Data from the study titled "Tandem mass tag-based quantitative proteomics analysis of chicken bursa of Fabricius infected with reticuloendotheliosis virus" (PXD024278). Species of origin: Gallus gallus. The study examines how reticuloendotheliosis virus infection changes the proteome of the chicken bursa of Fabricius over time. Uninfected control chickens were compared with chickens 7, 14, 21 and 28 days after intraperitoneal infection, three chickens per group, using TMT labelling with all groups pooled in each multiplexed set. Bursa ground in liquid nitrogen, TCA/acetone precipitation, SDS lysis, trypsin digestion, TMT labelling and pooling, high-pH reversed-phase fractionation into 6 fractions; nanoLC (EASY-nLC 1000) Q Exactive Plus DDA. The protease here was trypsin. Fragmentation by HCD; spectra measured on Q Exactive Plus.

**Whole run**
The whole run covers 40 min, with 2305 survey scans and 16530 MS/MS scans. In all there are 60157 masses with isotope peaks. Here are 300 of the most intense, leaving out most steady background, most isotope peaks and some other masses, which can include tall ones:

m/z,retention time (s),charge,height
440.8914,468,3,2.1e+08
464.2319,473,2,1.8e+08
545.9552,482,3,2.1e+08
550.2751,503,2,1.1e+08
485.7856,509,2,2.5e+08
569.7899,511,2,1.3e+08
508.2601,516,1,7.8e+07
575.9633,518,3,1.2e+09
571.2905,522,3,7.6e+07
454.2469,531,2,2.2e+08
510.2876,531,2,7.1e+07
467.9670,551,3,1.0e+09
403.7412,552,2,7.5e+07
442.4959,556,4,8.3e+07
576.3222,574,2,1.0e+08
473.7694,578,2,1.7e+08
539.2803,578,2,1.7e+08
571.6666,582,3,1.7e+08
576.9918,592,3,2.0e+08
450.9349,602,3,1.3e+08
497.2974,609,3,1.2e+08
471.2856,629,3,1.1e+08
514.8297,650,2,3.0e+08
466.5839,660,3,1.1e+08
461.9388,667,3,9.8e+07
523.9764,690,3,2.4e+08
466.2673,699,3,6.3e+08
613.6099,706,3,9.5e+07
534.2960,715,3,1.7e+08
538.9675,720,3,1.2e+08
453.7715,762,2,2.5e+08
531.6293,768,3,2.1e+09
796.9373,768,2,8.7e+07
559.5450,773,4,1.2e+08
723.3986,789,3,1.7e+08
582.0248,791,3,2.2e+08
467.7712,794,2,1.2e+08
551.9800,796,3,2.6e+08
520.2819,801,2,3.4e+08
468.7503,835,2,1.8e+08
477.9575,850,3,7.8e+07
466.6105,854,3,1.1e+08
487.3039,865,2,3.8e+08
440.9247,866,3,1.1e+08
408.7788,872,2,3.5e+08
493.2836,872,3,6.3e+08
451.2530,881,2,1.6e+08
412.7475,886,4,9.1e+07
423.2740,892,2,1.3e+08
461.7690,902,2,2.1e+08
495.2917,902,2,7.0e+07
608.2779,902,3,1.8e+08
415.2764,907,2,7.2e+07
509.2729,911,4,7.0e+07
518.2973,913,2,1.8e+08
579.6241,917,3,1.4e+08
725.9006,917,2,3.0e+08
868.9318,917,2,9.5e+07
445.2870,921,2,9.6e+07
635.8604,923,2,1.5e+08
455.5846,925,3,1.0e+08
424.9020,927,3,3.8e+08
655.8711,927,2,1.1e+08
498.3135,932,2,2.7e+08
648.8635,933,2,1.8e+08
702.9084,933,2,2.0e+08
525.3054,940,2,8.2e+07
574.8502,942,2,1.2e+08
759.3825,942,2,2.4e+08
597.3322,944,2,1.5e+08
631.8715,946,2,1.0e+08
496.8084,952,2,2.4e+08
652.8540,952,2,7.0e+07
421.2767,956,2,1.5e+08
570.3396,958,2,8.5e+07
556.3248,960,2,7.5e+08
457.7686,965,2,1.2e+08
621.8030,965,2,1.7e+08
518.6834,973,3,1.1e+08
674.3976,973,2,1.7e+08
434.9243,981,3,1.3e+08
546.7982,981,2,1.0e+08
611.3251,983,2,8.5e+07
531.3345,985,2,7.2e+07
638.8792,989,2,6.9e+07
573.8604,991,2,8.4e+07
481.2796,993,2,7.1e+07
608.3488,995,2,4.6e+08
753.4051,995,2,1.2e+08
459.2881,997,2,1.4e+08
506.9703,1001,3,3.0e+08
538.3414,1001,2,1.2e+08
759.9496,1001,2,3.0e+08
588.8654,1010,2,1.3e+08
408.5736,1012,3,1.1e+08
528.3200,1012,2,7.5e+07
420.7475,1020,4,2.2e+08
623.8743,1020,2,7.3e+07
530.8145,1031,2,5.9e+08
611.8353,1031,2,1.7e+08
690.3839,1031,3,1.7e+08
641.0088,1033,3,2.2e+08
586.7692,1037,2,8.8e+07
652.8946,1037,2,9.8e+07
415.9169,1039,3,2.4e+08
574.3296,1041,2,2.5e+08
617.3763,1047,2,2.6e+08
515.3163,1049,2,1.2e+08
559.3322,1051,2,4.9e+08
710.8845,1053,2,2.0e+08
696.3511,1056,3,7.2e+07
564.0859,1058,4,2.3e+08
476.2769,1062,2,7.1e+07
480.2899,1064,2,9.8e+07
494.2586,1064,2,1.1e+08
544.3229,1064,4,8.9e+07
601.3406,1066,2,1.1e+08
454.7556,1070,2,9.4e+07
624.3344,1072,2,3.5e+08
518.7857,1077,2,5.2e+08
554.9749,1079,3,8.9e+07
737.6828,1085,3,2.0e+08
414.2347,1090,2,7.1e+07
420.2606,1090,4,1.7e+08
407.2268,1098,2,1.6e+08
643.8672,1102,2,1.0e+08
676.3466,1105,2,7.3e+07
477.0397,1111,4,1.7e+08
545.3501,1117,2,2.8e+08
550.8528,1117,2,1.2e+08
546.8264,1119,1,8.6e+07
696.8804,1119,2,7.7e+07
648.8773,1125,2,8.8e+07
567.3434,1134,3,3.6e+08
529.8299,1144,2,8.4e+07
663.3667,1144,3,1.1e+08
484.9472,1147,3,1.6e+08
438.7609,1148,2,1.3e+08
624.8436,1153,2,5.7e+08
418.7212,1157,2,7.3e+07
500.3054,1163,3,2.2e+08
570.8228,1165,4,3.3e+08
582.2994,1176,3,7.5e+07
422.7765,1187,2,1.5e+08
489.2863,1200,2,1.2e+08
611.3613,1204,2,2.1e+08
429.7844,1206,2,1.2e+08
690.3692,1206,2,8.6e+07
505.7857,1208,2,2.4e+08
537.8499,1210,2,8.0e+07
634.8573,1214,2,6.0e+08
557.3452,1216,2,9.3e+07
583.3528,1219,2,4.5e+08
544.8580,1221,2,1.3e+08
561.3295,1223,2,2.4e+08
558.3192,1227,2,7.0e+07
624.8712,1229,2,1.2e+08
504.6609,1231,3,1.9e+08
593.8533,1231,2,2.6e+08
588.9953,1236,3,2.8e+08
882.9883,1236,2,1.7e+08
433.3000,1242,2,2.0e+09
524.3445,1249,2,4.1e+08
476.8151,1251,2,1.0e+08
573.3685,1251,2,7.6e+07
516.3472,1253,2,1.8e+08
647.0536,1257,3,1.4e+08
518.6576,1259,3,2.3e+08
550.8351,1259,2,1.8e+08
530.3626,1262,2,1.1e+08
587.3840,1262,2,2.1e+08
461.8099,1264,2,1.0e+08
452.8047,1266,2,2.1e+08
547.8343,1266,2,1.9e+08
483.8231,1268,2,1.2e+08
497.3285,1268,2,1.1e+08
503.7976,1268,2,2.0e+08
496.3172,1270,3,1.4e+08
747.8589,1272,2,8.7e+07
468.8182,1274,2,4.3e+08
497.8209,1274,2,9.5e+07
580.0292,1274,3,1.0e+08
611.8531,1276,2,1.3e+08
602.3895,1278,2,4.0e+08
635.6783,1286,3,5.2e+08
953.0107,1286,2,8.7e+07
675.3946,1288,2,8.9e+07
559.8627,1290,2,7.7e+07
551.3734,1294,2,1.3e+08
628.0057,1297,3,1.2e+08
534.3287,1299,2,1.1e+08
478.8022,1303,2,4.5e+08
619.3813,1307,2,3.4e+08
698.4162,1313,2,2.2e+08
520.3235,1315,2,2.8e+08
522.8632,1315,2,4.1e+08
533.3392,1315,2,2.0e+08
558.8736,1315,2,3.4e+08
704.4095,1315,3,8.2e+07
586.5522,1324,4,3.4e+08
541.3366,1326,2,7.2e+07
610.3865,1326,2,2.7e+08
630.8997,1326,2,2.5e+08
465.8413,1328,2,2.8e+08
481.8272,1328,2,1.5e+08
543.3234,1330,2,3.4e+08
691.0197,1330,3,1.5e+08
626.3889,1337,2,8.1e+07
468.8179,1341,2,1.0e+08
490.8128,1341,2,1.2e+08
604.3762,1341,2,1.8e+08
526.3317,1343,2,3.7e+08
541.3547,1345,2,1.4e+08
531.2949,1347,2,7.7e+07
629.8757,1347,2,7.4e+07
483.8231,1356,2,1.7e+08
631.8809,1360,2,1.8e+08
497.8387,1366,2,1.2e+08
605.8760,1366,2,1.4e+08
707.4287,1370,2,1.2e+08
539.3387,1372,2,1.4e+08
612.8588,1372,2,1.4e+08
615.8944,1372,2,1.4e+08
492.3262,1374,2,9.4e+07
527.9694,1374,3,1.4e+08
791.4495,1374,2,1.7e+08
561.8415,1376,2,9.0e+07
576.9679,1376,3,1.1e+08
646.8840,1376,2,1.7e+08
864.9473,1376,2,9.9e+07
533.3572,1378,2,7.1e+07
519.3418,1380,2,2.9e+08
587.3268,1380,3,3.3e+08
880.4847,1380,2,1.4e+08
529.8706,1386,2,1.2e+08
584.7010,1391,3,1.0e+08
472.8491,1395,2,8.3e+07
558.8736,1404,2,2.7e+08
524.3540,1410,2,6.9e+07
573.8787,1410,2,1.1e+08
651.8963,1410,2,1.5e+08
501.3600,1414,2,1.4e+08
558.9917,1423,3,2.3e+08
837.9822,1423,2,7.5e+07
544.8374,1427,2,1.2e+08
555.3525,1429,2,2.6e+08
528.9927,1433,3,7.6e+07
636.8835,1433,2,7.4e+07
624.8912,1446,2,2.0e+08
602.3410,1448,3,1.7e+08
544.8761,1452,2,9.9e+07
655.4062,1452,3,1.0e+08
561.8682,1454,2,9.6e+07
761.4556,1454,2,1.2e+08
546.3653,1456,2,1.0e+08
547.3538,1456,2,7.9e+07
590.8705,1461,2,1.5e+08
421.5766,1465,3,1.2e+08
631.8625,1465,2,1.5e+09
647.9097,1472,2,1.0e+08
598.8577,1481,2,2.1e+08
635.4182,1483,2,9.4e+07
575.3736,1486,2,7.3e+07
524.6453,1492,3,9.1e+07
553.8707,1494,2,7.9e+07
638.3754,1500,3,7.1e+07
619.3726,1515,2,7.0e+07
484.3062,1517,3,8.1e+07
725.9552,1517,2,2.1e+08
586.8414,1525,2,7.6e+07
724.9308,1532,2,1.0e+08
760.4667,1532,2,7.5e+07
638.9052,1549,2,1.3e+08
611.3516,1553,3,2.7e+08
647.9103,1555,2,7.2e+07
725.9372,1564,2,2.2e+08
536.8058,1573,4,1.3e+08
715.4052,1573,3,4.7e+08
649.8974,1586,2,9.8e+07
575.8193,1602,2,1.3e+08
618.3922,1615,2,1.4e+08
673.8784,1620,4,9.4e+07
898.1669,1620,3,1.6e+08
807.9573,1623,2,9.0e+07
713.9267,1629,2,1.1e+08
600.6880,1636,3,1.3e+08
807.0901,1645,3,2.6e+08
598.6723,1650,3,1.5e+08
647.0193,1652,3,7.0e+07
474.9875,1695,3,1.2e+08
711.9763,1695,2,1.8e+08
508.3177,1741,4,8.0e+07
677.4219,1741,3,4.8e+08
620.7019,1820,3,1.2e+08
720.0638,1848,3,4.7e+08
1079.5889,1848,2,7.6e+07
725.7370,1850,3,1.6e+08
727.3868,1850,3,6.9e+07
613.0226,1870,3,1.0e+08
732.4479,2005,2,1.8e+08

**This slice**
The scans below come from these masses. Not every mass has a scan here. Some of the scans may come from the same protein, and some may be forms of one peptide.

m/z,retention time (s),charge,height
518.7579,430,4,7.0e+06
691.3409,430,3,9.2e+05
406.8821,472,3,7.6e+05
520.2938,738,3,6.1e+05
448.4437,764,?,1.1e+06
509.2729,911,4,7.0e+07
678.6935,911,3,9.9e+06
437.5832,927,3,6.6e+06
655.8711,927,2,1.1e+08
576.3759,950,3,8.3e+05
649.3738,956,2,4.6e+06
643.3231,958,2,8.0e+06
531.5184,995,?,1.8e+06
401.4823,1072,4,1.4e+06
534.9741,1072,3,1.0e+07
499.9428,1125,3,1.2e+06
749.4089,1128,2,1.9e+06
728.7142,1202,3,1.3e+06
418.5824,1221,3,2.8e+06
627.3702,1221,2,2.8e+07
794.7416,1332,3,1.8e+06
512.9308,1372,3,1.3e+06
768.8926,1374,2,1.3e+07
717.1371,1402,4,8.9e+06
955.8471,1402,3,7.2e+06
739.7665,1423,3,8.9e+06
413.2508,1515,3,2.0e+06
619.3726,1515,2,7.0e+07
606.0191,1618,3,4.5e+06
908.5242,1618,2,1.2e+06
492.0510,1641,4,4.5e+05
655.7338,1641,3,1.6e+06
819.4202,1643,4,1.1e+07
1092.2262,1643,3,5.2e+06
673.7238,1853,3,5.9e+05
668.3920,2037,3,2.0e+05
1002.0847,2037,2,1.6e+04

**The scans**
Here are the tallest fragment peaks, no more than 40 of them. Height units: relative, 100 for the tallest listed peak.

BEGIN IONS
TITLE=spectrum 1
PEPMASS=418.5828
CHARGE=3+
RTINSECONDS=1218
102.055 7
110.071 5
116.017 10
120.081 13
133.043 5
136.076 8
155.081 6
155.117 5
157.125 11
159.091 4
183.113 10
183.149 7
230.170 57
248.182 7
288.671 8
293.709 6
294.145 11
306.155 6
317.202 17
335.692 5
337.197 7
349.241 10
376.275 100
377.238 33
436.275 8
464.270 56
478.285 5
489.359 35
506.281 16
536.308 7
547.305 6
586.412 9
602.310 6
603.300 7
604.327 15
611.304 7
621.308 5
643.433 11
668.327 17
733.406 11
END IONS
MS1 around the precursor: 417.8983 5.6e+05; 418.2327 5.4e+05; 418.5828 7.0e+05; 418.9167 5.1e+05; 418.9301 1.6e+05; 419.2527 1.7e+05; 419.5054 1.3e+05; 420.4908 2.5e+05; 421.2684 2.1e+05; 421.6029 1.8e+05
Assignment: [TMT6plex]-SFM[Oxidation]GPLK[TMT6plex] (prob. 99%)
Protein: Large ribosomal subunit protein uL3 (RCJMB04_14e22, Q5ZJZ2)
Assignments:
imm(F)	120.081
internal GP	155.081
cleaved tag	230.170
y3 2+	293.709
b1	317.202
y1	376.275
a2	436.275
b2	464.270
y2	489.359
b3-CH4SO	547.305
y3	586.412
b4-CH4SO	604.327
b3	611.304
y4	643.433
b4	668.327

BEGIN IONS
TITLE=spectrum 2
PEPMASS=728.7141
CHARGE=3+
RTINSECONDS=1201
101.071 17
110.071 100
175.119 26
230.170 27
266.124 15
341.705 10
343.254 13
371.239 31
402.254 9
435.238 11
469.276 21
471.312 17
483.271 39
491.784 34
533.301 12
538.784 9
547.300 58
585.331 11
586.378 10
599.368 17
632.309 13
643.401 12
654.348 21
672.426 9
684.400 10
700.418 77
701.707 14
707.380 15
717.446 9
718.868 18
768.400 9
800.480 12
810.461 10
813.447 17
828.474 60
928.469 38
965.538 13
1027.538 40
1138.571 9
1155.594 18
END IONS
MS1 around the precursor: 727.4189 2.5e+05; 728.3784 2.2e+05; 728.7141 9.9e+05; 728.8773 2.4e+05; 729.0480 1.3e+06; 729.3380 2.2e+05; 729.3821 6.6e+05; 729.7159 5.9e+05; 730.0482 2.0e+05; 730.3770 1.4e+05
Assignment: [TMT6plex]-LQQTQHQVDEVVDIM[Oxidation]R (prob. 99%)
Protein: Vesicle-associated membrane protein 3 (VAMP3, F1P4I3)
Assignments:
imm(Q)	101.071
imm(H)	110.071
y1	175.119
cleaved tag	230.170
internal QH	266.124
b1	343.254
y3-CH4SO	371.239
y3	435.238
b2	471.312
b6 2+	483.271
b7-NH3 2+	538.784
b7 2+	547.300
y5-CH4SO	585.331
b3	599.368
y5-NH3	632.309
b9 2+	654.348
a4	672.426
y6-CH4SO	684.400
b4	700.418
precursor-CH4SO 3+	707.380
b10 2+	718.868
b11 2+	768.400
a5	800.480
b5-H2O	810.461
y7-CH4SO	813.447
b5	828.474
y8-CH4SO	928.469
b6	965.538
y9-CH4SO	1027.538
y10-CH4SO	1155.594

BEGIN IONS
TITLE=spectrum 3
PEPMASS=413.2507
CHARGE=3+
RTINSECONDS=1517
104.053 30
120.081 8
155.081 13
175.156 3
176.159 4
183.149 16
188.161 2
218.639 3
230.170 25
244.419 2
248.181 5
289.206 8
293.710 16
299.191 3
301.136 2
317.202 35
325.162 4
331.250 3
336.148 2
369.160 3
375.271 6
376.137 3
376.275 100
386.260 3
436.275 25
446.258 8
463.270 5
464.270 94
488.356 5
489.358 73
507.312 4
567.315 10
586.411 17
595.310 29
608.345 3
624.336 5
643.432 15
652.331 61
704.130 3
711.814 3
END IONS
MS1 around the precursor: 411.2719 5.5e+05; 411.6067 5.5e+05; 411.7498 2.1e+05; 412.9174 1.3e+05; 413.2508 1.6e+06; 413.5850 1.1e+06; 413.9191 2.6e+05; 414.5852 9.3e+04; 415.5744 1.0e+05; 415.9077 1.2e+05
Compared with scan 1, the neutral mass is about 16.00 Da lighter. The peaks in common include scan 1's b1, b2, y1, y2, y3, y3 2+ and y4. Moved by the same mass: that scan's b3 to 595.310, b4 to 652.331.
Assignment: [TMT6plex]-SFMGPLK[TMT6plex] (prob. 99%)
Protein: Large ribosomal subunit protein uL3 (RCJMB04_14e22, Q5ZJZ2)
Assignments:
imm(M)	104.053
imm(F)	120.081
internal GP	155.081
cleaved tag	230.170
a1	289.206
y3 2+	293.710
b1	317.202
y1	376.275
a2	436.275
b2-H2O	446.258
b2	464.270
y2	489.358
a3	567.315
y3	586.411
b3	595.310
a4	624.336
y4	643.432
b4	652.331

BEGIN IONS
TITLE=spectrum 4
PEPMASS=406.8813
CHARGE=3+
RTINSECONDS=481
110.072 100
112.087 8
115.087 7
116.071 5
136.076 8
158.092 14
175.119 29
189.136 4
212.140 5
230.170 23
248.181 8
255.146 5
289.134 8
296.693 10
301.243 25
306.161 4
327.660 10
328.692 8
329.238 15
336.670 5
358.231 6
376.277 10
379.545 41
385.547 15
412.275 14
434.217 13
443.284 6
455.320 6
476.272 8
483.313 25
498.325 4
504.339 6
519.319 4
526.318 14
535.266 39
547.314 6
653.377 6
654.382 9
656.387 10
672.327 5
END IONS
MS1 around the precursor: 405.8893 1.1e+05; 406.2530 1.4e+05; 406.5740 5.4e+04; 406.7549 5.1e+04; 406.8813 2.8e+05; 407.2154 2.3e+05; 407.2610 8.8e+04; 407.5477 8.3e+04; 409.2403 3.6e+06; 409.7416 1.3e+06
Assignment: [TMT6plex]-VM[Oxidation]AHTQMR (prob. 99%)
Protein: Large ribosomal subunit protein uL3 (RCJMB04_14e22, Q5ZJZ2)
Assignments:
imm(H)	110.072
imm(R-NH3)	112.087
y1-NH3	158.092
y1	175.119
cleaved tag	230.170
y2-NH3	289.134
a1	301.243
y2	306.161
y5-H2O 2+	327.660
b1	329.238
y5 2+	336.670
precursor-CH4SO 3+	385.547
b2-CH4SO	412.275
y3	434.217
b2	476.272
b3-CH4SO	483.313
a3	519.319
y4	535.266
b3	547.314
y5	672.327

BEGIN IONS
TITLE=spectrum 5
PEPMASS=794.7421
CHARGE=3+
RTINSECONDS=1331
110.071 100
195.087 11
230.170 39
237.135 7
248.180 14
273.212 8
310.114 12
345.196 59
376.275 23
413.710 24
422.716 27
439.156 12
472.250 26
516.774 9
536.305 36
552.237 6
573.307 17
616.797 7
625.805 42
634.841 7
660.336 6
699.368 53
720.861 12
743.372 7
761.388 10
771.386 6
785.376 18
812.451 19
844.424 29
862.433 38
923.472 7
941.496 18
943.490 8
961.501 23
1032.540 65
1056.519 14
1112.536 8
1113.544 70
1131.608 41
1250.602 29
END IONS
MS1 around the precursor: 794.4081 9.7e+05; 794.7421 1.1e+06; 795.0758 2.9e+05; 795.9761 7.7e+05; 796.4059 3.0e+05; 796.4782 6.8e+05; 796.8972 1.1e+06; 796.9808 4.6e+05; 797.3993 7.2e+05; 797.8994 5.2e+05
Assignment: [TMT6plex]-N[Deamidated]LDSTTVAVHGDEIYC[Carbamidomethyl]K[TMT6plex] selected as M+1 (prob. 90%)
Protein: Cysteine and glycine-rich protein 1 (CSRP1, P67966)
Assignments:
imm(H)	110.071
internal HG	195.087
cleaved tag	230.170
internal VH	237.135
internal HGD	310.114
b1	345.196
y1	376.275
internal HGDE	439.156
y2	536.305
b3	573.307
y8-H2O 2+	616.797
y8 2+	625.805
b10 2+	634.841
b4	660.336
y3	699.368
b12 2+	720.861
b5-H2O	743.372
b5	761.388
b13 2+	785.376
y4	812.451
b6-H2O	844.424
b6	862.433
y5	941.496
b7-H2O	943.490
b7	961.501
b8	1032.540
y6	1056.519
y7	1113.544
b9	1131.608
y8	1250.602

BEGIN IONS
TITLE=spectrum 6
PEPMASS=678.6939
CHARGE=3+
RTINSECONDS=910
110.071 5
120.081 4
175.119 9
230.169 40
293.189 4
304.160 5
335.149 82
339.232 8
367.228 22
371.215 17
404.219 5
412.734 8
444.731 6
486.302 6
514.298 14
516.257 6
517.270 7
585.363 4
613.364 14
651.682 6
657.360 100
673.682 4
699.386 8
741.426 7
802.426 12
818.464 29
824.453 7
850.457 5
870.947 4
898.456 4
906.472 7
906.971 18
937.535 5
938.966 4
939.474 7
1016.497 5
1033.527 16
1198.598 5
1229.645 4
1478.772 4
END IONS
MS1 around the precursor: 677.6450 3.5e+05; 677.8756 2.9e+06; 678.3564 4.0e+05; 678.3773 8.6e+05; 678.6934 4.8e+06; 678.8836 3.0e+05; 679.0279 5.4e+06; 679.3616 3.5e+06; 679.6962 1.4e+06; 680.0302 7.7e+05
Assignment: [TMT6plex]-HFVQM[Oxidation]LPEK[TMT6plex]DC[Carbamidomethyl]R (prob. 99%)
Protein: Destrin, actin depolymerizing factor (DSTN, A0A8V0Z8Y2)
Assignments:
imm(H)	110.071
imm(F)	120.081
y1	175.119
cleaved tag	230.169
y2	335.149
a1	339.232
b1	367.228
b4 2+	371.215
y4 2+	404.219
b5 2+	444.731
a2	486.302
b2	514.298
y6 2+	517.270
b3	613.364
precursor-CH4SO 3+	657.360
internal PEK[TMT6plex]D	699.386
b4	741.426
b10 2+	850.457
y6-NH3	1016.497
y6	1033.527
y8-CH4SO	1229.645

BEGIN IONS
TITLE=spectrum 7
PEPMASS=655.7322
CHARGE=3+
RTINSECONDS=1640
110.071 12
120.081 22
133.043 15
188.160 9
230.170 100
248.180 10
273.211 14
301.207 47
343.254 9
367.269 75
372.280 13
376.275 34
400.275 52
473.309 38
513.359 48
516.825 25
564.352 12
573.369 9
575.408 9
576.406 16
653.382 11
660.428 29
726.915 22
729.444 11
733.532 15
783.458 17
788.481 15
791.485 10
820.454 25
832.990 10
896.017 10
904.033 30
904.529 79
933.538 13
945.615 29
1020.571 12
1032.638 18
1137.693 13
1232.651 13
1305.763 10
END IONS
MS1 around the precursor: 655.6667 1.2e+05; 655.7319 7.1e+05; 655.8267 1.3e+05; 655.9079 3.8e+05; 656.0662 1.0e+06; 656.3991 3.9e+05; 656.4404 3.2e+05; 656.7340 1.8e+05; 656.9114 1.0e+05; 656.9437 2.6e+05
Assignment: [TMT6plex]-AVIFC[Carbamidomethyl]LSPDK[TMT6plex]K[TMT6plex] (prob. 99%)
Protein: Destrin, actin depolymerizing factor (DSTN, A0A8V0Z8Y2)
Assignments:
imm(F)	120.081
imm(C(cam))	133.043
cleaved tag	230.170
a1	273.211
b1	301.207
y2 2+	367.269
a2	372.280
y1	376.275
b2	400.275
y4 2+	473.309
b3	513.359
y5 2+	516.825
y6 2+	573.369
y7 2+	653.382
b4	660.428
y8 2+	726.915
y2	733.532
y9 2+	783.458
b5	820.454
y10 2+	832.990
b6	933.538
y4	945.615
b7	1020.571
y5	1032.638
b9	1232.651
y7	1305.763

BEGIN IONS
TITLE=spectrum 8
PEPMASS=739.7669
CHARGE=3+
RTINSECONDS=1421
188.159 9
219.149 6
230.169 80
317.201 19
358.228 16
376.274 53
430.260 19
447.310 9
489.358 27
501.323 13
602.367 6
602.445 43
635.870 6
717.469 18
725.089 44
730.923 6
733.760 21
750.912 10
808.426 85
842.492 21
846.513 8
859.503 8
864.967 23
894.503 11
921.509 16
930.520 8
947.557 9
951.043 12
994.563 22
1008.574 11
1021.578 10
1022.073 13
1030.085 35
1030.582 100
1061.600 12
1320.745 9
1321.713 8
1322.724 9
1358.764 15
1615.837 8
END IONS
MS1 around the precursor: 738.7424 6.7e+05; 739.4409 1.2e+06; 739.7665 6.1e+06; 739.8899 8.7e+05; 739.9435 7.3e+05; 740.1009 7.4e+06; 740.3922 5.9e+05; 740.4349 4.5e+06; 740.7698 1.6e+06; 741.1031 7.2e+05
Assignment: [TMT6plex]-SLATTRPTVNTEDLLK[TMT6plex] (prob. 99%)
Protein: vesicle-fusing ATPase (VPS4A, A0A8V0XWR3)
Assignments:
cleaved tag	230.169
b1	317.201
y1	376.274
b6 2+	430.260
y2	489.358
b3	501.323
b4	602.367
y3	602.445
b10 2+	635.870
y4	717.469
precursor-H2O 3+	733.760
b12 2+	750.912
b13 2+	808.426
b6-NH3	842.492
y5	846.513
b14 2+	864.967
y14 2+	894.503
b15 2+	921.509
y6	947.557
y15 2+	951.043
y7	1061.600
y10	1358.764
b13	1615.837

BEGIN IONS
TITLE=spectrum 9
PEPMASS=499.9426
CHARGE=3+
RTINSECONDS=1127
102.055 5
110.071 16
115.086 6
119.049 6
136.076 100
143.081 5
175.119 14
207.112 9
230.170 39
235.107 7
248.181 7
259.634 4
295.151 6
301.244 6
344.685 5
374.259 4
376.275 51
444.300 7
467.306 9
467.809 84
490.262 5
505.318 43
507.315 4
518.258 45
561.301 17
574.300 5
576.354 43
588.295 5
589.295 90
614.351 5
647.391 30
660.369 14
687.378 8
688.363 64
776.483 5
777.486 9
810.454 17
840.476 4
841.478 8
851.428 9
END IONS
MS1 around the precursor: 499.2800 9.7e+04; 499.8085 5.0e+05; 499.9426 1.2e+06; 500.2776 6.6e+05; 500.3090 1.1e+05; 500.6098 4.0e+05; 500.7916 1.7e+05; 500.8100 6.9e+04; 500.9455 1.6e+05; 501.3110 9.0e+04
Assignment: [TMT6plex]-CGQAVYAAEK[TMT6plex] (prob. 99%)
Protein: Cysteine and glycine-rich protein 1 (CSRP1, P67966)
Assignments:
imm(E)	102.055
internal AA-CO	115.086
imm(Y)	136.076
internal AA	143.081
internal YA-CO	207.112
cleaved tag	230.170
internal YA	235.107
y1	376.275
a3	490.262
y2	505.318
b3	518.258
a4	561.301
y3	576.354
b4	589.295
y4	647.391
a5	660.369
b5	688.363
y5	810.454
b6	851.428

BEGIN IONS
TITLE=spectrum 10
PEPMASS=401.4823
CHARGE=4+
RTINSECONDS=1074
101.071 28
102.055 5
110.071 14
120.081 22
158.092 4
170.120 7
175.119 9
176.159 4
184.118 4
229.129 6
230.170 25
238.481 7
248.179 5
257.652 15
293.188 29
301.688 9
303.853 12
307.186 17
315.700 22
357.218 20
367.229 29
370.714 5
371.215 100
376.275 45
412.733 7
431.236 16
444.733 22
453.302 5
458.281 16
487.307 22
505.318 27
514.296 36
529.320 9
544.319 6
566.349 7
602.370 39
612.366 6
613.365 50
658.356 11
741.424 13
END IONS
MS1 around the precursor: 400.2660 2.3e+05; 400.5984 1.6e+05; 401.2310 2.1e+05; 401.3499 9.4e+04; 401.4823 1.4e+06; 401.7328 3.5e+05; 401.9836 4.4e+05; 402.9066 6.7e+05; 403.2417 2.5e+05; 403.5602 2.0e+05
Relative to scan 6, the neutral mass is about 431.16 Da lighter. The peaks in common include scan 6's b1, b2, b3, b4, b4 2+ and b5 2+. Moved by the same mass, divided by the ion's charge: that scan's y6 to 602.370 (y3 here), y6 2+ to 301.688 (y3 2+ here).
Assignment: [TMT6plex]-HFVQM[Oxidation]LPEK[TMT6plex] (prob. 99%)
Protein: Destrin, actin depolymerizing factor (DSTN, A0A8V0Z8Y2)
Assignments:
imm(Q)	101.071
imm(E)	102.055
imm(H)	110.071
imm(F)	120.081
b1 2+	184.118
cleaved tag	230.170
b2 2+	257.652
y3 2+	301.688
b3 2+	307.186
b1	367.229
b4 2+	371.215
y1	376.275
b5 2+	444.733
y2-H2O	487.307
y2	505.318
b2	514.296
y3	602.370
b3	613.365
b4	741.424

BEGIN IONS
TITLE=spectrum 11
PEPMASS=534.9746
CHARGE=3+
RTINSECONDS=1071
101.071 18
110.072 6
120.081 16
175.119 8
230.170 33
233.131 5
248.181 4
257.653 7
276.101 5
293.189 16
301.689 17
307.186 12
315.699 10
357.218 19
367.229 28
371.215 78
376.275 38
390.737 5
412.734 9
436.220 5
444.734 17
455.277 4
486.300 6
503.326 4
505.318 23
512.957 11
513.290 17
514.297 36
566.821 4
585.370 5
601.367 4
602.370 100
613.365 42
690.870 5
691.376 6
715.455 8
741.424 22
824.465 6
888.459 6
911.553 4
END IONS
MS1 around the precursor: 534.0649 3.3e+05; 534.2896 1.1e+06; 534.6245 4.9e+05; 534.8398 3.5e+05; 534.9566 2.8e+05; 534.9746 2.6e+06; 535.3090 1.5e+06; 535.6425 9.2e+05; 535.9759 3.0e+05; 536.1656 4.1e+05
Same neutral mass as scan 10, at another charge and at about the same time. Recurring here: scan 10's b3 2+, b4, b4 2+, b5 2+, y1, y2, y3 and y3 2+.
Assignment: [TMT6plex]-HFVQM[Oxidation]LPEK[TMT6plex] (prob. 99%)
Protein: Destrin, actin depolymerizing factor (DSTN, A0A8V0Z8Y2)
Assignments:
imm(Q)	101.071
imm(H)	110.072
imm(F)	120.081
cleaved tag	230.170
b2 2+	257.653
internal QM[Oxidation]	276.101
y3 2+	301.689
b3 2+	307.186
b1	367.229
b4 2+	371.215
y1	376.275
b5-NH3 2+	436.220
b5 2+	444.734
a2	486.300
y2	505.318
b2	514.297
a3	585.370
y3	602.370
b3	613.365
y4	715.455
b4	741.424
b5-CH4SO	824.465
b5	888.459

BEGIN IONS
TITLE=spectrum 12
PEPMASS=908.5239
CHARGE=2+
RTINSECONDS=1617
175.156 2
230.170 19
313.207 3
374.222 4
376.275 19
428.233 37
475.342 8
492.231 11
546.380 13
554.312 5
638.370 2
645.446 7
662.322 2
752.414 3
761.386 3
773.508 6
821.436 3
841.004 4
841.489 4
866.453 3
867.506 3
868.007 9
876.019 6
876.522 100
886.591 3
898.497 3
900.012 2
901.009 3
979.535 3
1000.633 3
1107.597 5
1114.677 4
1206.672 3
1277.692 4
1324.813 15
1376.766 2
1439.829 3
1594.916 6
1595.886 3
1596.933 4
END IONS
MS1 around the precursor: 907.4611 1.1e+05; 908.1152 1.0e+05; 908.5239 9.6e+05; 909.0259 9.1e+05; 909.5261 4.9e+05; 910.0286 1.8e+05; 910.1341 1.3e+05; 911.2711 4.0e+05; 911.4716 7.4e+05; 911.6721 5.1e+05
Assignment: [TMT6plex]-M[Oxidation]DPLNNLQVAVK[TMT6plex] (prob. 99%)
Protein: AP complex subunit beta (AP1B1, A0A1D5PXH0)
Assignments:
cleaved tag	230.170
y1	376.275
b2-CH4SO	428.233
y2	475.342
b2	492.231
y3	546.380
b4-CH4SO	638.370
y4	645.446
b5-CH4SO	752.414
y5	773.508
b6-CH4SO	866.453
precursor-CH4SO 2+	876.522
y6	886.591
precursor-NH3 2+	900.012
b7-CH4SO	979.535
y7	1000.633
b8-CH4SO	1107.597
y8	1114.677
b9-CH4SO	1206.672
y10	1324.813
b11-CH4SO	1376.766
y11	1439.829

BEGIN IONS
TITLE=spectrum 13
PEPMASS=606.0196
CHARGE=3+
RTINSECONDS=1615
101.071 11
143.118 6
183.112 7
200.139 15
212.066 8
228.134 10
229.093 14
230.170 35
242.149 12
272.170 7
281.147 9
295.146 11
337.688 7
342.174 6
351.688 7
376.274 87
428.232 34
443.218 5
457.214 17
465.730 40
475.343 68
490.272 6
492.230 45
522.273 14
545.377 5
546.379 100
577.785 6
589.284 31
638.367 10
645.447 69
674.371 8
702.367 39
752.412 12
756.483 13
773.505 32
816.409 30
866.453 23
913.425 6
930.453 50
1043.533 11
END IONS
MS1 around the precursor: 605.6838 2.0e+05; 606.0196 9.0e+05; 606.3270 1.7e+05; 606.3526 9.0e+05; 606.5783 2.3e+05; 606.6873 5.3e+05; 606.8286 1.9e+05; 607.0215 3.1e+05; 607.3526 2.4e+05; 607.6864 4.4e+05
The same neutral mass as scan 12, at another charge and at about the same time. Recurring here: that scan's b2, y1, y2, y3, y4 and y5.
Assignment: [TMT6plex]-M[Oxidation]DPLNNLQVAVK[TMT6plex] (prob. 99%)
Protein: AP complex subunit beta (AP1B1, A0A1D5PXH0)
Assignments:
imm(Q)	101.071
internal LN-CO	200.139
internal LN	228.134
internal NN	229.093
cleaved tag	230.170
internal LQ	242.149
internal LNN	342.174
y1	376.274
b2-CH4SO	428.232
y2	475.343
b2	492.230
y3	546.379
b3	589.284
b4-CH4SO	638.367
y4	645.447
a4	674.371
b4	702.367
b5-CH4SO	752.412
y5-NH3	756.483
y5	773.505
b5	816.409
b6-CH4SO	866.453
b6-NH3	913.425
b6	930.453
b7	1043.533

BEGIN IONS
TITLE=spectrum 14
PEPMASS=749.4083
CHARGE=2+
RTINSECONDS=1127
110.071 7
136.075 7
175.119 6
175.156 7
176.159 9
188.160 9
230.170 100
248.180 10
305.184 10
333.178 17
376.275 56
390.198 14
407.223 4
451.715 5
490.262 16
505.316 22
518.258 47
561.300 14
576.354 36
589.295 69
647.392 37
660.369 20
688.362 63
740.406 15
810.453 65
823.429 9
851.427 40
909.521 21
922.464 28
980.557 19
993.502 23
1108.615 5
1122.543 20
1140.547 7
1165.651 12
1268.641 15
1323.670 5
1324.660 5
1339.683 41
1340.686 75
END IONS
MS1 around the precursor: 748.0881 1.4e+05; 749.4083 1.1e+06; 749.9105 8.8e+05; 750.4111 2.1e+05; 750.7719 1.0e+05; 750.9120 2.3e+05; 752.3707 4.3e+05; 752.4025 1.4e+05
The same neutral mass as scan 9, at another charge and at about the same time. Recurring here: that scan's b4, b5, b6, y1, y2, y3, y4 and y5.
Assignment: [TMT6plex]-CGQAVYAAEK[TMT6plex] (prob. 99%)
Protein: Cysteine and glycine-rich protein 1 (CSRP1, P67966)
Assignments:
imm(Y)	136.075
cleaved tag	230.170
a1	305.184
b1	333.178
y1	376.275
b2	390.198
a3	490.262
y2	505.316
b3	518.258
a4	561.300
y3	576.354
b4	589.295
y4	647.392
a5	660.369
b5	688.362
precursor-H2O 2+	740.406
y5	810.453
a6	823.429
b6	851.427
y6	909.521
b7	922.464
y7	980.557
b8	993.502
y8	1108.615
b9	1122.543

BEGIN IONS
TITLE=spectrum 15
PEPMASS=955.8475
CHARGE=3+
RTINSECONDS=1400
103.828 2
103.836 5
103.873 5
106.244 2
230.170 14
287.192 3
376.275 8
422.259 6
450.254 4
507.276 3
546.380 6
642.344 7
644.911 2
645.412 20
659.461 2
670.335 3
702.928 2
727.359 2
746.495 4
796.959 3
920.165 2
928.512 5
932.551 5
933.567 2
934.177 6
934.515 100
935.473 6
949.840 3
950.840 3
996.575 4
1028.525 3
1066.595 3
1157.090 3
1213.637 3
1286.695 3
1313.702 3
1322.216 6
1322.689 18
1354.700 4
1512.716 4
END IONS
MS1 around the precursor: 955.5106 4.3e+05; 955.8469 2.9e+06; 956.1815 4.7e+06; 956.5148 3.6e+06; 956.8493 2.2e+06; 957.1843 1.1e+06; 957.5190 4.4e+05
Assignment: [TMT6plex]-GYGYGM[Oxidation]GAGTLSTDK[TMT6plex]GESLGIK[TMT6plex] (prob. 99%)
Protein: Cysteine and glycine-rich protein 1 (CSRP1, P67966)
Assignments:
cleaved tag	230.170
b1	287.192
y1	376.275
a2	422.259
b2	450.254
b3	507.276
y3	546.380
a4	642.344
y8 2+	645.412
y4	659.461
b4	670.335
y9 2+	702.928
b5	727.359
y5	746.495
y11 2+	796.959
y7	932.551
precursor-CH4SO 3+	934.515
precursor-H2O 3+	949.840
y16 2+	996.575
b14-CH4SO	1512.716

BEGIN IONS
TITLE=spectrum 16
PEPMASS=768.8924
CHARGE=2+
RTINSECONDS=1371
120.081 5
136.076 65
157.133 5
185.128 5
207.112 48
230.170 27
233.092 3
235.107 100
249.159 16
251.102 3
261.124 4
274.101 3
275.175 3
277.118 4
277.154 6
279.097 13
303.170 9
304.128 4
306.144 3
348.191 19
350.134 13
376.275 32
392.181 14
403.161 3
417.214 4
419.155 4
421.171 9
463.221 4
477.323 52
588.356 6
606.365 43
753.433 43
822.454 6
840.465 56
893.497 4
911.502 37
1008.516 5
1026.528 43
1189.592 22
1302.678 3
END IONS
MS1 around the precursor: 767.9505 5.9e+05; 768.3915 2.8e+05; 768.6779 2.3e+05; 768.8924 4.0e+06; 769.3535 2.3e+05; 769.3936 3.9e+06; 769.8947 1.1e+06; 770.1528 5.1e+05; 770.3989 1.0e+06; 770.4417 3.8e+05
Assignment: YALYDASFETK[TMT6plex] (prob. 99%)
Protein: Destrin, actin depolymerizing factor (DSTN, A0A8V0Z8Y2)
Assignments:
imm(F)	120.081
imm(Y)	136.076
internal AL-CO	157.133
internal AL	185.128
a2	207.112
cleaved tag	230.170
b2	235.107
internal LY-CO	249.159
internal YD-CO	251.102
internal DAS	274.101
internal FE	277.118
internal LY	277.154
internal YD	279.097
internal ASF	306.144
b3	348.191
internal YDA	350.134
y1	376.275
internal LYD	392.181
internal DASF	421.171
internal ALYD	463.221
y2	477.323
y3-H2O	588.356
y3	606.365
y4	753.433
y5-H2O	822.454
y5	840.465
y6-H2O	893.497
y6	911.502
y7-H2O	1008.516
y7	1026.528
y8	1189.592
y9	1302.678

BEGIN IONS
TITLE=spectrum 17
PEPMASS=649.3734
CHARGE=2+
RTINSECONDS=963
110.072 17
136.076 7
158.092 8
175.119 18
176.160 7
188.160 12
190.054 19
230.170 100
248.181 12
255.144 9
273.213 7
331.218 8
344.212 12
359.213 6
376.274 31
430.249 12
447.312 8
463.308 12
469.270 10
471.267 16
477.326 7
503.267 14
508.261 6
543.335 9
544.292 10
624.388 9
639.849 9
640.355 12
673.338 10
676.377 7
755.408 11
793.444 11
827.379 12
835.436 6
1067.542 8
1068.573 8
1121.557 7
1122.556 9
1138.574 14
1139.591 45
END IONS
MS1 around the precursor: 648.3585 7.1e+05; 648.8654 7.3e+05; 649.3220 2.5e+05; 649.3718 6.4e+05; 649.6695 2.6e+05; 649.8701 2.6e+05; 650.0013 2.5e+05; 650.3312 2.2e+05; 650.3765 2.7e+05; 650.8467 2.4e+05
Assignment: [TMT6plex]-EAIYESK[TMT6plex] (prob. 98%)
Protein: Paladin (PALD1, Q8JHZ8)
Assignments:
imm(Y)	136.076
cleaved tag	230.170
a1	331.218
b1	359.213
y1	376.274
b2	430.249
y2	463.308
b3	543.335
y4	755.408
b5	835.436

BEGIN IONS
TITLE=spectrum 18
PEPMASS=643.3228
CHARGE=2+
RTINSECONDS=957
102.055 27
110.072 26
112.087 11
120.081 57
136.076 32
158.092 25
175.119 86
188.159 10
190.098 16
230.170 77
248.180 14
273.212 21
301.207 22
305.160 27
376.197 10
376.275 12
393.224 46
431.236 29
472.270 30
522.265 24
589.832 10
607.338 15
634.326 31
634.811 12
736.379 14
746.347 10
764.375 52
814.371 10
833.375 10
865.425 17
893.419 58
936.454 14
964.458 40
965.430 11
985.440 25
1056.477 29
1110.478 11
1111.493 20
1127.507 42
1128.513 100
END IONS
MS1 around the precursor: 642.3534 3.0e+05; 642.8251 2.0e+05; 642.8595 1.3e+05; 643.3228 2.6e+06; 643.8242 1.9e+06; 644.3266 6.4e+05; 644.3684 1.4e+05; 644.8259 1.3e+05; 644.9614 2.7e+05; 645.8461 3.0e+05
Assignment: [TMT6plex]-AGNYEEAFR (prob. 99%)
Protein: a variant or close relative of vesicle-fusing ATPase (VPS4A, A0A8V0XWR3)
Assignments:
imm(E)	102.055
imm(R-NH3)	112.087
imm(F)	120.081
imm(Y)	136.076
y1-NH3	158.092
y1	175.119
cleaved tag	230.170
a1	273.212
b1	301.207
y2-NH3	305.160
y3-NH3	376.197
y3	393.224
b3	472.270
y4	522.265
precursor-NH3 2+	634.811
a5	736.379
b5	764.375
y6	814.371
a6	865.425
b6	893.419
b7	964.458
y8	985.440

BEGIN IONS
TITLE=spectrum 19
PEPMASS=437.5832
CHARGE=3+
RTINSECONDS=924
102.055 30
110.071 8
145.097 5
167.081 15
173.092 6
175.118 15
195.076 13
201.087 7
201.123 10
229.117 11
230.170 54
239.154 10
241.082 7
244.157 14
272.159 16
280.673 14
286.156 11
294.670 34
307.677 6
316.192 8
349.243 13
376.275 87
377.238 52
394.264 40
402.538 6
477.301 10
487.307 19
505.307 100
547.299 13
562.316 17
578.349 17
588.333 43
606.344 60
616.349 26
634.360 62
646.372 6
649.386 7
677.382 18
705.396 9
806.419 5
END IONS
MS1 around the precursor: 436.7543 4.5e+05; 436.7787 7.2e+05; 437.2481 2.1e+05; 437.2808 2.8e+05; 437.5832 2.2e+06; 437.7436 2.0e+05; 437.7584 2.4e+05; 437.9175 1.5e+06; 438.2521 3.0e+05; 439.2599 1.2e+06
Assignment: [TMT6plex]-FQTAEEK[TMT6plex] (prob. 99%)
Protein: Large ribosomal subunit protein uL3 (RCJMB04_14e22, Q5ZJZ2)
Assignments:
imm(E)	102.055
internal TA-CO	145.097
internal TA	173.092
internal AE	201.087
cleaved tag	230.170
y2-H2O 2+	244.157
a1	349.243
y1	376.275
b1	377.238
a2	477.301
y2-H2O	487.307
a3	578.349
b3-H2O	588.333
b3	606.344
y3-H2O	616.349
y3	634.360
a4	649.386
b4	677.382
y4	705.396
b5	806.419

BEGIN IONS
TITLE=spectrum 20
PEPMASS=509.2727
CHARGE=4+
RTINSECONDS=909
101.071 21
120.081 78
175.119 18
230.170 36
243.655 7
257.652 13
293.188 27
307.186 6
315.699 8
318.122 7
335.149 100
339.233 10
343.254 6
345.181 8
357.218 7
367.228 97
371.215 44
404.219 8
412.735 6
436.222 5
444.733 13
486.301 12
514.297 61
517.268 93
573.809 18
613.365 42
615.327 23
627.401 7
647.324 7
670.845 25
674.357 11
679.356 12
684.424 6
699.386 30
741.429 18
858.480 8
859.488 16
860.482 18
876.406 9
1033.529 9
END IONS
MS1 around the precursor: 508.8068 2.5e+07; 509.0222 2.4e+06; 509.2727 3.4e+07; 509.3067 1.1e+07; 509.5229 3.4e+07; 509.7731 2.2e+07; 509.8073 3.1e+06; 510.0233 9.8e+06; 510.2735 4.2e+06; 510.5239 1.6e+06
The same neutral mass as scan 6, at another charge and at about the same time. The peaks in common include that scan's b4, b4 2+, b5 2+, y1, y2, y4 2+, y6 and y6 2+.
Assignment: [TMT6plex]-HFVQM[Oxidation]LPEK[TMT6plex]DC[Carbamidomethyl]R (prob. 99%)
Protein: Destrin, actin depolymerizing factor (DSTN, A0A8V0Z8Y2)
Assignments:
imm(Q)	101.071
imm(F)	120.081
y1	175.119
cleaved tag	230.170
b2 2+	257.652
b3 2+	307.186
y2-NH3	318.122
y2	335.149
a1	339.233
y6 3+	345.181
b1	367.228
b4 2+	371.215
y4 2+	404.219
b5-NH3 2+	436.222
b5 2+	444.733
a2	486.301
b2	514.297
y6 2+	517.268
y7 2+	573.809
b3	613.365
y8-CH4SO 2+	615.327
y8 2+	647.324
internal PEK[TMT6plex]D	699.386
b4	741.429
y6	1033.529

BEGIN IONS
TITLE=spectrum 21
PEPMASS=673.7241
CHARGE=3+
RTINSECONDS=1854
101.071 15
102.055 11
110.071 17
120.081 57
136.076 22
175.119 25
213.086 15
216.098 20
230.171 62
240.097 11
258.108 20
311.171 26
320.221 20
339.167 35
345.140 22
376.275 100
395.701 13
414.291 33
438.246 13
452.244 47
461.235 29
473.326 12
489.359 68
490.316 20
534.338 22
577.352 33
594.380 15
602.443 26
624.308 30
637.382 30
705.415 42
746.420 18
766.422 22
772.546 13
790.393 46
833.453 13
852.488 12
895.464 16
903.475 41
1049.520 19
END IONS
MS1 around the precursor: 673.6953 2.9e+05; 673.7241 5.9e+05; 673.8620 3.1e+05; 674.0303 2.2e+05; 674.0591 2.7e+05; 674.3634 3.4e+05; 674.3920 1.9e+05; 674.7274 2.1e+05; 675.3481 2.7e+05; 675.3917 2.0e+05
Assignment: [TMT6plex]-AM[Oxidation]IDNISQEVALLK[TMT6plex] (prob. 90%)
Protein: C-type lectin domain family 3 member B (CLEC3B, A0A8V0ZBN9)
Assignments:
imm(Q)	101.071
imm(E)	102.055
cleaved tag	230.171
internal SQE	345.140
y1	376.275
y2	489.359
y3	602.443
y5	772.546
b5	790.393
b6	903.475

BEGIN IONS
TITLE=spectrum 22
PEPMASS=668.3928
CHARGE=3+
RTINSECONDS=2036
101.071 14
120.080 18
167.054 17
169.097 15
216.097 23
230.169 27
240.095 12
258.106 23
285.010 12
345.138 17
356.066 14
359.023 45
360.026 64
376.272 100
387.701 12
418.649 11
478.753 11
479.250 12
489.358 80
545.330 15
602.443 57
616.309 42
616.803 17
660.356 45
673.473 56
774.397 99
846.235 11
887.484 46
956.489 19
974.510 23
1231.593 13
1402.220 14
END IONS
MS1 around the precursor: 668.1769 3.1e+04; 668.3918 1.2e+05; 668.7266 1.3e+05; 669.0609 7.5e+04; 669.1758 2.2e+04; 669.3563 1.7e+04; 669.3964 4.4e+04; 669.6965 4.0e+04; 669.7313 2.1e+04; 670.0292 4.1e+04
Against scan 21, this peptide measures about 15.99 Da lighter. The peaks in common include scan 21's y1, y2 and y3. Moved by the same mass: scan 21's b5 to 774.397, b6 to 887.484.
Assignment: [TMT6plex]-AMIDNISQEVALLK[TMT6plex] (prob. 99%)
Protein: C-type lectin domain family 3 member B (CLEC3B, A0A8V0ZBN9)
Assignments:
imm(Q)	101.071
internal SQ	216.097
cleaved tag	230.169
internal QE-H2O	240.095
internal QE	258.106
internal SQE	345.138
y1	376.272
y2	489.358
b3	545.330
y3	602.443
b4	660.356
y4	673.473
b5	774.397
b6	887.484
b7-H2O	956.489
b7	974.510

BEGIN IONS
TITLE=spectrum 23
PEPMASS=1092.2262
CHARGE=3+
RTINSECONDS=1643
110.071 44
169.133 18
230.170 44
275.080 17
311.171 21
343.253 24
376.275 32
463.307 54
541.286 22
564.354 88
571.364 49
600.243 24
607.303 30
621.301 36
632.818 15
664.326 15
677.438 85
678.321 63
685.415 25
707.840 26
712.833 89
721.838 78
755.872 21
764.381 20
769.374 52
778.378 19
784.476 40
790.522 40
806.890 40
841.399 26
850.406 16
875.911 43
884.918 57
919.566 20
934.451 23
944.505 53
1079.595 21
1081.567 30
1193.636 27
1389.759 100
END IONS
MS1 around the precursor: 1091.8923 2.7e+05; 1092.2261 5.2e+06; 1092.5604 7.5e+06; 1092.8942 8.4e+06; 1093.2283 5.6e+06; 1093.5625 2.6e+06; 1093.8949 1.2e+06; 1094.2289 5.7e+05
Assignment: [TMT6plex]-LIDNVC[Carbamidomethyl]HC[Carbamidomethyl]NSIGSSVPVNC[Carbamidomethyl]EILTSK[TMT6plex] (prob. 99%)
Protein: Epithelial cell adhesion molecule (EPCAM, Q5F381)
Assignments:
imm(H)	110.071
cleaved tag	230.170
internal C[Carbamidomethyl]N	275.080
internal PVN	311.171
b1	343.253
y1	376.275
y2	463.307
b7 2+	541.286
y3	564.354
b3	571.364
internal PVNC[Carbamidomethyl]E	600.243
b8 2+	621.301
y4	677.438
b9 2+	678.321
b10-H2O 2+	712.833
b10 2+	721.838
b11-H2O 2+	769.374
b11 2+	778.378
b5	784.476
y5	790.522
b12 2+	806.890
b13-H2O 2+	841.399
b13 2+	850.406
b14-H2O 2+	884.918
y6	919.566
b15-H2O 2+	934.451
b6	944.505
y7	1079.595
b7	1081.567
y8	1193.636
y10	1389.759

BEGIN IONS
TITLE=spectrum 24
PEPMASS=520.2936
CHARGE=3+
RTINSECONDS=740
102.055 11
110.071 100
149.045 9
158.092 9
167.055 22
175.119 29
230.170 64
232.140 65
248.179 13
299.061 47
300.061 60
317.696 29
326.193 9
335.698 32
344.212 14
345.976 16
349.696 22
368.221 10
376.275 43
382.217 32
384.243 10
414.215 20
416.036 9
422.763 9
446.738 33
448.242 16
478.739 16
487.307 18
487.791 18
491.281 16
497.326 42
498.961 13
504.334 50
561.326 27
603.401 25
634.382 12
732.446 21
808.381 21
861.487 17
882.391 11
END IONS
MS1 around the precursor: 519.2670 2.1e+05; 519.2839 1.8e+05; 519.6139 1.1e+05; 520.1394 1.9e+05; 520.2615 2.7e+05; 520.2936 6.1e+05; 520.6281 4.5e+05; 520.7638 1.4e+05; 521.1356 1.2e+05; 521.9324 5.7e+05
Assignment: [TMT6plex]-M[Oxidation]ALHEEVQK[TMT6plex] (prob. 99%)
Protein: Sorting nexin-14 (SNX14, A0A8V0XLS9)
Assignments:
imm(E)	102.055
imm(H)	110.071
cleaved tag	230.170
b4 2+	349.696
y1	376.275
b2-CH4SO	384.243
b5 2+	414.215
b2	448.242
b6 2+	478.739
y2-NH3	487.307
b3-CH4SO	497.326
precursor-CH4SO 3+	498.961
y2	504.334
b3	561.326
y3	603.401
y4	732.446
y5	861.487

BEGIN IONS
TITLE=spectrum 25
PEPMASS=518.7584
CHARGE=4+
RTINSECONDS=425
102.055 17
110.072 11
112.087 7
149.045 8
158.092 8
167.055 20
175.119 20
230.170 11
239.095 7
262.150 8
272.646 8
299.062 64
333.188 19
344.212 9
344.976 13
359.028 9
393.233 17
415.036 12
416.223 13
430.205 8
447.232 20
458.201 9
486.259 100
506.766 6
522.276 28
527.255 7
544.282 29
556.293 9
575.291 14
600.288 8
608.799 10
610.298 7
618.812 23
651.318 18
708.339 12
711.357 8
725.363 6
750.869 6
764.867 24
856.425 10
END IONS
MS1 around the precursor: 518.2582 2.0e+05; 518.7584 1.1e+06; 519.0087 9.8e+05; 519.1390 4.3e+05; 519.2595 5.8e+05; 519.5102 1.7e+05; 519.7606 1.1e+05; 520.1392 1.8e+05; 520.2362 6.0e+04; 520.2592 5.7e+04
Assignment: [TMT6plex]-YEEGQSHRPTNPNASR (prob. 99%)
Protein: Cysteine and glycine-rich protein 1 (CSRP1, P67966)
Assignments:
imm(E)	102.055
imm(H)	110.072
imm(R-NH3)	112.087
y1-NH3	158.092
y1	175.119
cleaved tag	230.170
y2	262.150
y5 2+	272.646
y3	333.188
b1	393.233
y4-NH3	430.205
y4	447.232
y9 2+	506.766
b2	522.276
y5-NH3	527.255
y5	544.282
y10 2+	575.291
b8-NH3 2+	600.288
b8 2+	608.799
y11-NH3 2+	610.298
y11 2+	618.812
b3	651.318
b4	708.339
y13 2+	711.357
b11 2+	764.867
y8	856.425

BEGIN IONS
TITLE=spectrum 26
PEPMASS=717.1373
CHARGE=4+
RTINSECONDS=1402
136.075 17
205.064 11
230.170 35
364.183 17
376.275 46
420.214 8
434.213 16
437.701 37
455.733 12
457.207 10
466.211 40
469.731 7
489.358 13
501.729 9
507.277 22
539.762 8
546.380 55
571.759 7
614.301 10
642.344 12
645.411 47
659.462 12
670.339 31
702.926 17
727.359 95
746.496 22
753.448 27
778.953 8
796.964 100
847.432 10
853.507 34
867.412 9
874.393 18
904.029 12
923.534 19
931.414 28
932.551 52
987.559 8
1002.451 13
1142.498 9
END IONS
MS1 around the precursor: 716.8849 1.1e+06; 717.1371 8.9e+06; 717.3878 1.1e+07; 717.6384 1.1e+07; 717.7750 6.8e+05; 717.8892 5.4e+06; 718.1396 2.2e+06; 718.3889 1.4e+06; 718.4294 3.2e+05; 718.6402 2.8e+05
The same neutral mass as scan 15, at another charge and at about the same time. Shared peaks include scan 15's y1, y3, y4, y5, y7, y8 2+, y9 2+ and y11 2+.
Assignment: [TMT6plex]-GYGYGM[Oxidation]GAGTLSTDK[TMT6plex]GESLGIK[TMT6plex] (prob. 99%)
Protein: Cysteine and glycine-rich protein 1 (CSRP1, P67966)
Assignments:
imm(Y)	136.075
internal GM[Oxidation]	205.064
cleaved tag	230.170
y1	376.275
y2	489.358
b3	507.277
y3	546.380
a4	642.344
y8 2+	645.411
y4	659.462
b4	670.339
y9 2+	702.926
b5	727.359
y5	746.496
y10 2+	753.448
y11 2+	796.964
y12 2+	853.507
b7-CH4SO	867.412
b6	874.393
y13 2+	904.029
y14-H2O 2+	923.534
b7	931.414
y7	932.551
y16-H2O 2+	987.559
b8	1002.451

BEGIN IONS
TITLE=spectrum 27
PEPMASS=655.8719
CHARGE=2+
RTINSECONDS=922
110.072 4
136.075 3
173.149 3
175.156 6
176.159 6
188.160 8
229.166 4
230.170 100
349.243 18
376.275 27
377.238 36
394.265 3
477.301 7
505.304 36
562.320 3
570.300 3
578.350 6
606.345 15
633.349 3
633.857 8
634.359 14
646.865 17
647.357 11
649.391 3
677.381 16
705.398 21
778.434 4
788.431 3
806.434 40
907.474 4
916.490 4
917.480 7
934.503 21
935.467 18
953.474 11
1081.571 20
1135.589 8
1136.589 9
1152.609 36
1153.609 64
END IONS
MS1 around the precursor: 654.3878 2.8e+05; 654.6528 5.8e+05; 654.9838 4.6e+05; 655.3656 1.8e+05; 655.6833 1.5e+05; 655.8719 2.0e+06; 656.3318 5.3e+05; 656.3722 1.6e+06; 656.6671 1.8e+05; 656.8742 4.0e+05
Same neutral mass as scan 19, at another charge and at about the same time. The peaks in common include that scan's b1, b3, b4, y1, y3 and y4.
Assignment: [TMT6plex]-FQTAEEK[TMT6plex] (prob. 99%)
Protein: Large ribosomal subunit protein uL3 (RCJMB04_14e22, Q5ZJZ2)
Assignments:
cleaved tag	230.170
a1	349.243
y1	376.275
b1	377.238
a2	477.301
a3	578.350
b3	606.345
y3	634.359
precursor-H2O 2+	646.865
precursor-NH3 2+	647.357
a4	649.391
b4	677.381
y4	705.398
y5-H2O	788.431
a6	907.474
y6-H2O	916.490
y6-NH3	917.480
y6	934.503
b6	935.467

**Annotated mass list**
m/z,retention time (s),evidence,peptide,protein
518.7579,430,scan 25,[TMT6plex]-YEEGQSHRPTNPNASR,CSRP1
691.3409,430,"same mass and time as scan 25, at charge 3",[TMT6plex]-YEEGQSHRPTNPNASR,CSRP1
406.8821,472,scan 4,[TMT6plex]-VM[Oxidation]AHTQMR,Large ribosomal subunit protein uL3 (Q5ZJZ2)
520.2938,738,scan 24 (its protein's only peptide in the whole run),[TMT6plex]-M[Oxidation]ALHEEVQK[TMT6plex],SNX14 (rests on one peptide)
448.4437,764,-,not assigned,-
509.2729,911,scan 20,[TMT6plex]-HFVQM[Oxidation]LPEK[TMT6plex]DC[Carbamidomethyl]R,DSTN
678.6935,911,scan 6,[TMT6plex]-HFVQM[Oxidation]LPEK[TMT6plex]DC[Carbamidomethyl]R,DSTN
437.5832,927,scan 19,[TMT6plex]-FQTAEEK[TMT6plex],Large ribosomal subunit protein uL3 (Q5ZJZ2)
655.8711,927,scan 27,[TMT6plex]-FQTAEEK[TMT6plex],Large ribosomal subunit protein uL3 (Q5ZJZ2)
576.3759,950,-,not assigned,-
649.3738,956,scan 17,[TMT6plex]-EAIYESK[TMT6plex],PALD1
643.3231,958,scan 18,[TMT6plex]-AGNYEEAFR,a variant or close relative of VPS4A
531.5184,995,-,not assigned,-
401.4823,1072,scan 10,[TMT6plex]-HFVQM[Oxidation]LPEK[TMT6plex],DSTN
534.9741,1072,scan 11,[TMT6plex]-HFVQM[Oxidation]LPEK[TMT6plex],DSTN
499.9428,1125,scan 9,[TMT6plex]-CGQAVYAAEK[TMT6plex],CSRP1
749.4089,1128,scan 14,[TMT6plex]-CGQAVYAAEK[TMT6plex],CSRP1
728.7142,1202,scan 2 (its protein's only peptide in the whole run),[TMT6plex]-LQQTQHQVDEVVDIM[Oxidation]R,VAMP3 (rests on one peptide)
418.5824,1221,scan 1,[TMT6plex]-SFM[Oxidation]GPLK[TMT6plex],Large ribosomal subunit protein uL3 (Q5ZJZ2)
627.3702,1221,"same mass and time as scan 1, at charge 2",[TMT6plex]-SFM[Oxidation]GPLK[TMT6plex],Large ribosomal subunit protein uL3 (Q5ZJZ2)
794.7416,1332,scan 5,[TMT6plex]-N[Deamidated]LDSTTVAVHGDEIYC[Carbamidomethyl]K[TMT6plex] selected as M+1,CSRP1
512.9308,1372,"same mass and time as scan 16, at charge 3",YALYDASFETK[TMT6plex],DSTN
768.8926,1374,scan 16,YALYDASFETK[TMT6plex],DSTN
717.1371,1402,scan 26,[TMT6plex]-GYGYGM[Oxidation]GAGTLSTDK[TMT6plex]GESLGIK[TMT6plex],CSRP1
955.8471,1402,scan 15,[TMT6plex]-GYGYGM[Oxidation]GAGTLSTDK[TMT6plex]GESLGIK[TMT6plex],CSRP1
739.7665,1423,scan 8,[TMT6plex]-SLATTRPTVNTEDLLK[TMT6plex],VPS4A
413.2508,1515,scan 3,[TMT6plex]-SFMGPLK[TMT6plex],Large ribosomal subunit protein uL3 (Q5ZJZ2)
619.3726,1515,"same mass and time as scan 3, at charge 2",[TMT6plex]-SFMGPLK[TMT6plex],Large ribosomal subunit protein uL3 (Q5ZJZ2)
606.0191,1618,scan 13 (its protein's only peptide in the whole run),[TMT6plex]-M[Oxidation]DPLNNLQVAVK[TMT6plex],AP1B1 (rests on one peptide)
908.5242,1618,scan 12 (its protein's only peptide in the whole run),[TMT6plex]-M[Oxidation]DPLNNLQVAVK[TMT6plex],AP1B1 (rests on one peptide)
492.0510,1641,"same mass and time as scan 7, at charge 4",[TMT6plex]-AVIFC[Carbamidomethyl]LSPDK[TMT6plex]K[TMT6plex],DSTN
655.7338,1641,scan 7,[TMT6plex]-AVIFC[Carbamidomethyl]LSPDK[TMT6plex]K[TMT6plex],DSTN
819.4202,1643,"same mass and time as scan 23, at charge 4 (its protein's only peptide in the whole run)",[TMT6plex]-LIDNVC[Carbamidomethyl]HC[Carbamidomethyl]NSIGSSVPVNC[Carbamidomethyl]EILTSK[TMT6plex],EPCAM (rests on one peptide)
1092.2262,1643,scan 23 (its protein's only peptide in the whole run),[TMT6plex]-LIDNVC[Carbamidomethyl]HC[Carbamidomethyl]NSIGSSVPVNC[Carbamidomethyl]EILTSK[TMT6plex],EPCAM (rests on one peptide)
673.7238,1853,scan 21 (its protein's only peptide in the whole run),[TMT6plex]-AM[Oxidation]IDNISQEVALLK[TMT6plex],CLEC3B (rests on one peptide)
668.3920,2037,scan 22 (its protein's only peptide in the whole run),[TMT6plex]-AMIDNISQEVALLK[TMT6plex],CLEC3B (rests on one peptide)
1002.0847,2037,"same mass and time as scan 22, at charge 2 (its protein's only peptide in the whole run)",[TMT6plex]-AMIDNISQEVALLK[TMT6plex],CLEC3B (rests on one peptide)

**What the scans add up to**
- Scans 1, 3, 4, 19 and 27: 3 peptides of Large ribosomal subunit protein uL3 (RCJMB04_14e22, Q5ZJZ2). These scans cover residues 162-169, 379-385 and 387-393 of its 403 residues.
- Scans 5, 9, 14, 15, 25 and 26: 4 peptides of Cysteine and glycine-rich protein 1 (CSRP1, P67966). These scans cover residues 43-59, 70-107 and 121-130 of its 192 residues.
- Scans 6, 7, 10, 11, 16 and 20: 4 peptides of Destrin, actin depolymerizing factor (DSTN, A0A8V0Z8Y2). These scans cover residues 139-149 and 174-196 of its 269 residues.
- Scans 8 and 18: 2 peptides of vesicle-fusing ATPase (VPS4A, A0A8V0XWR3) or of its close relatives.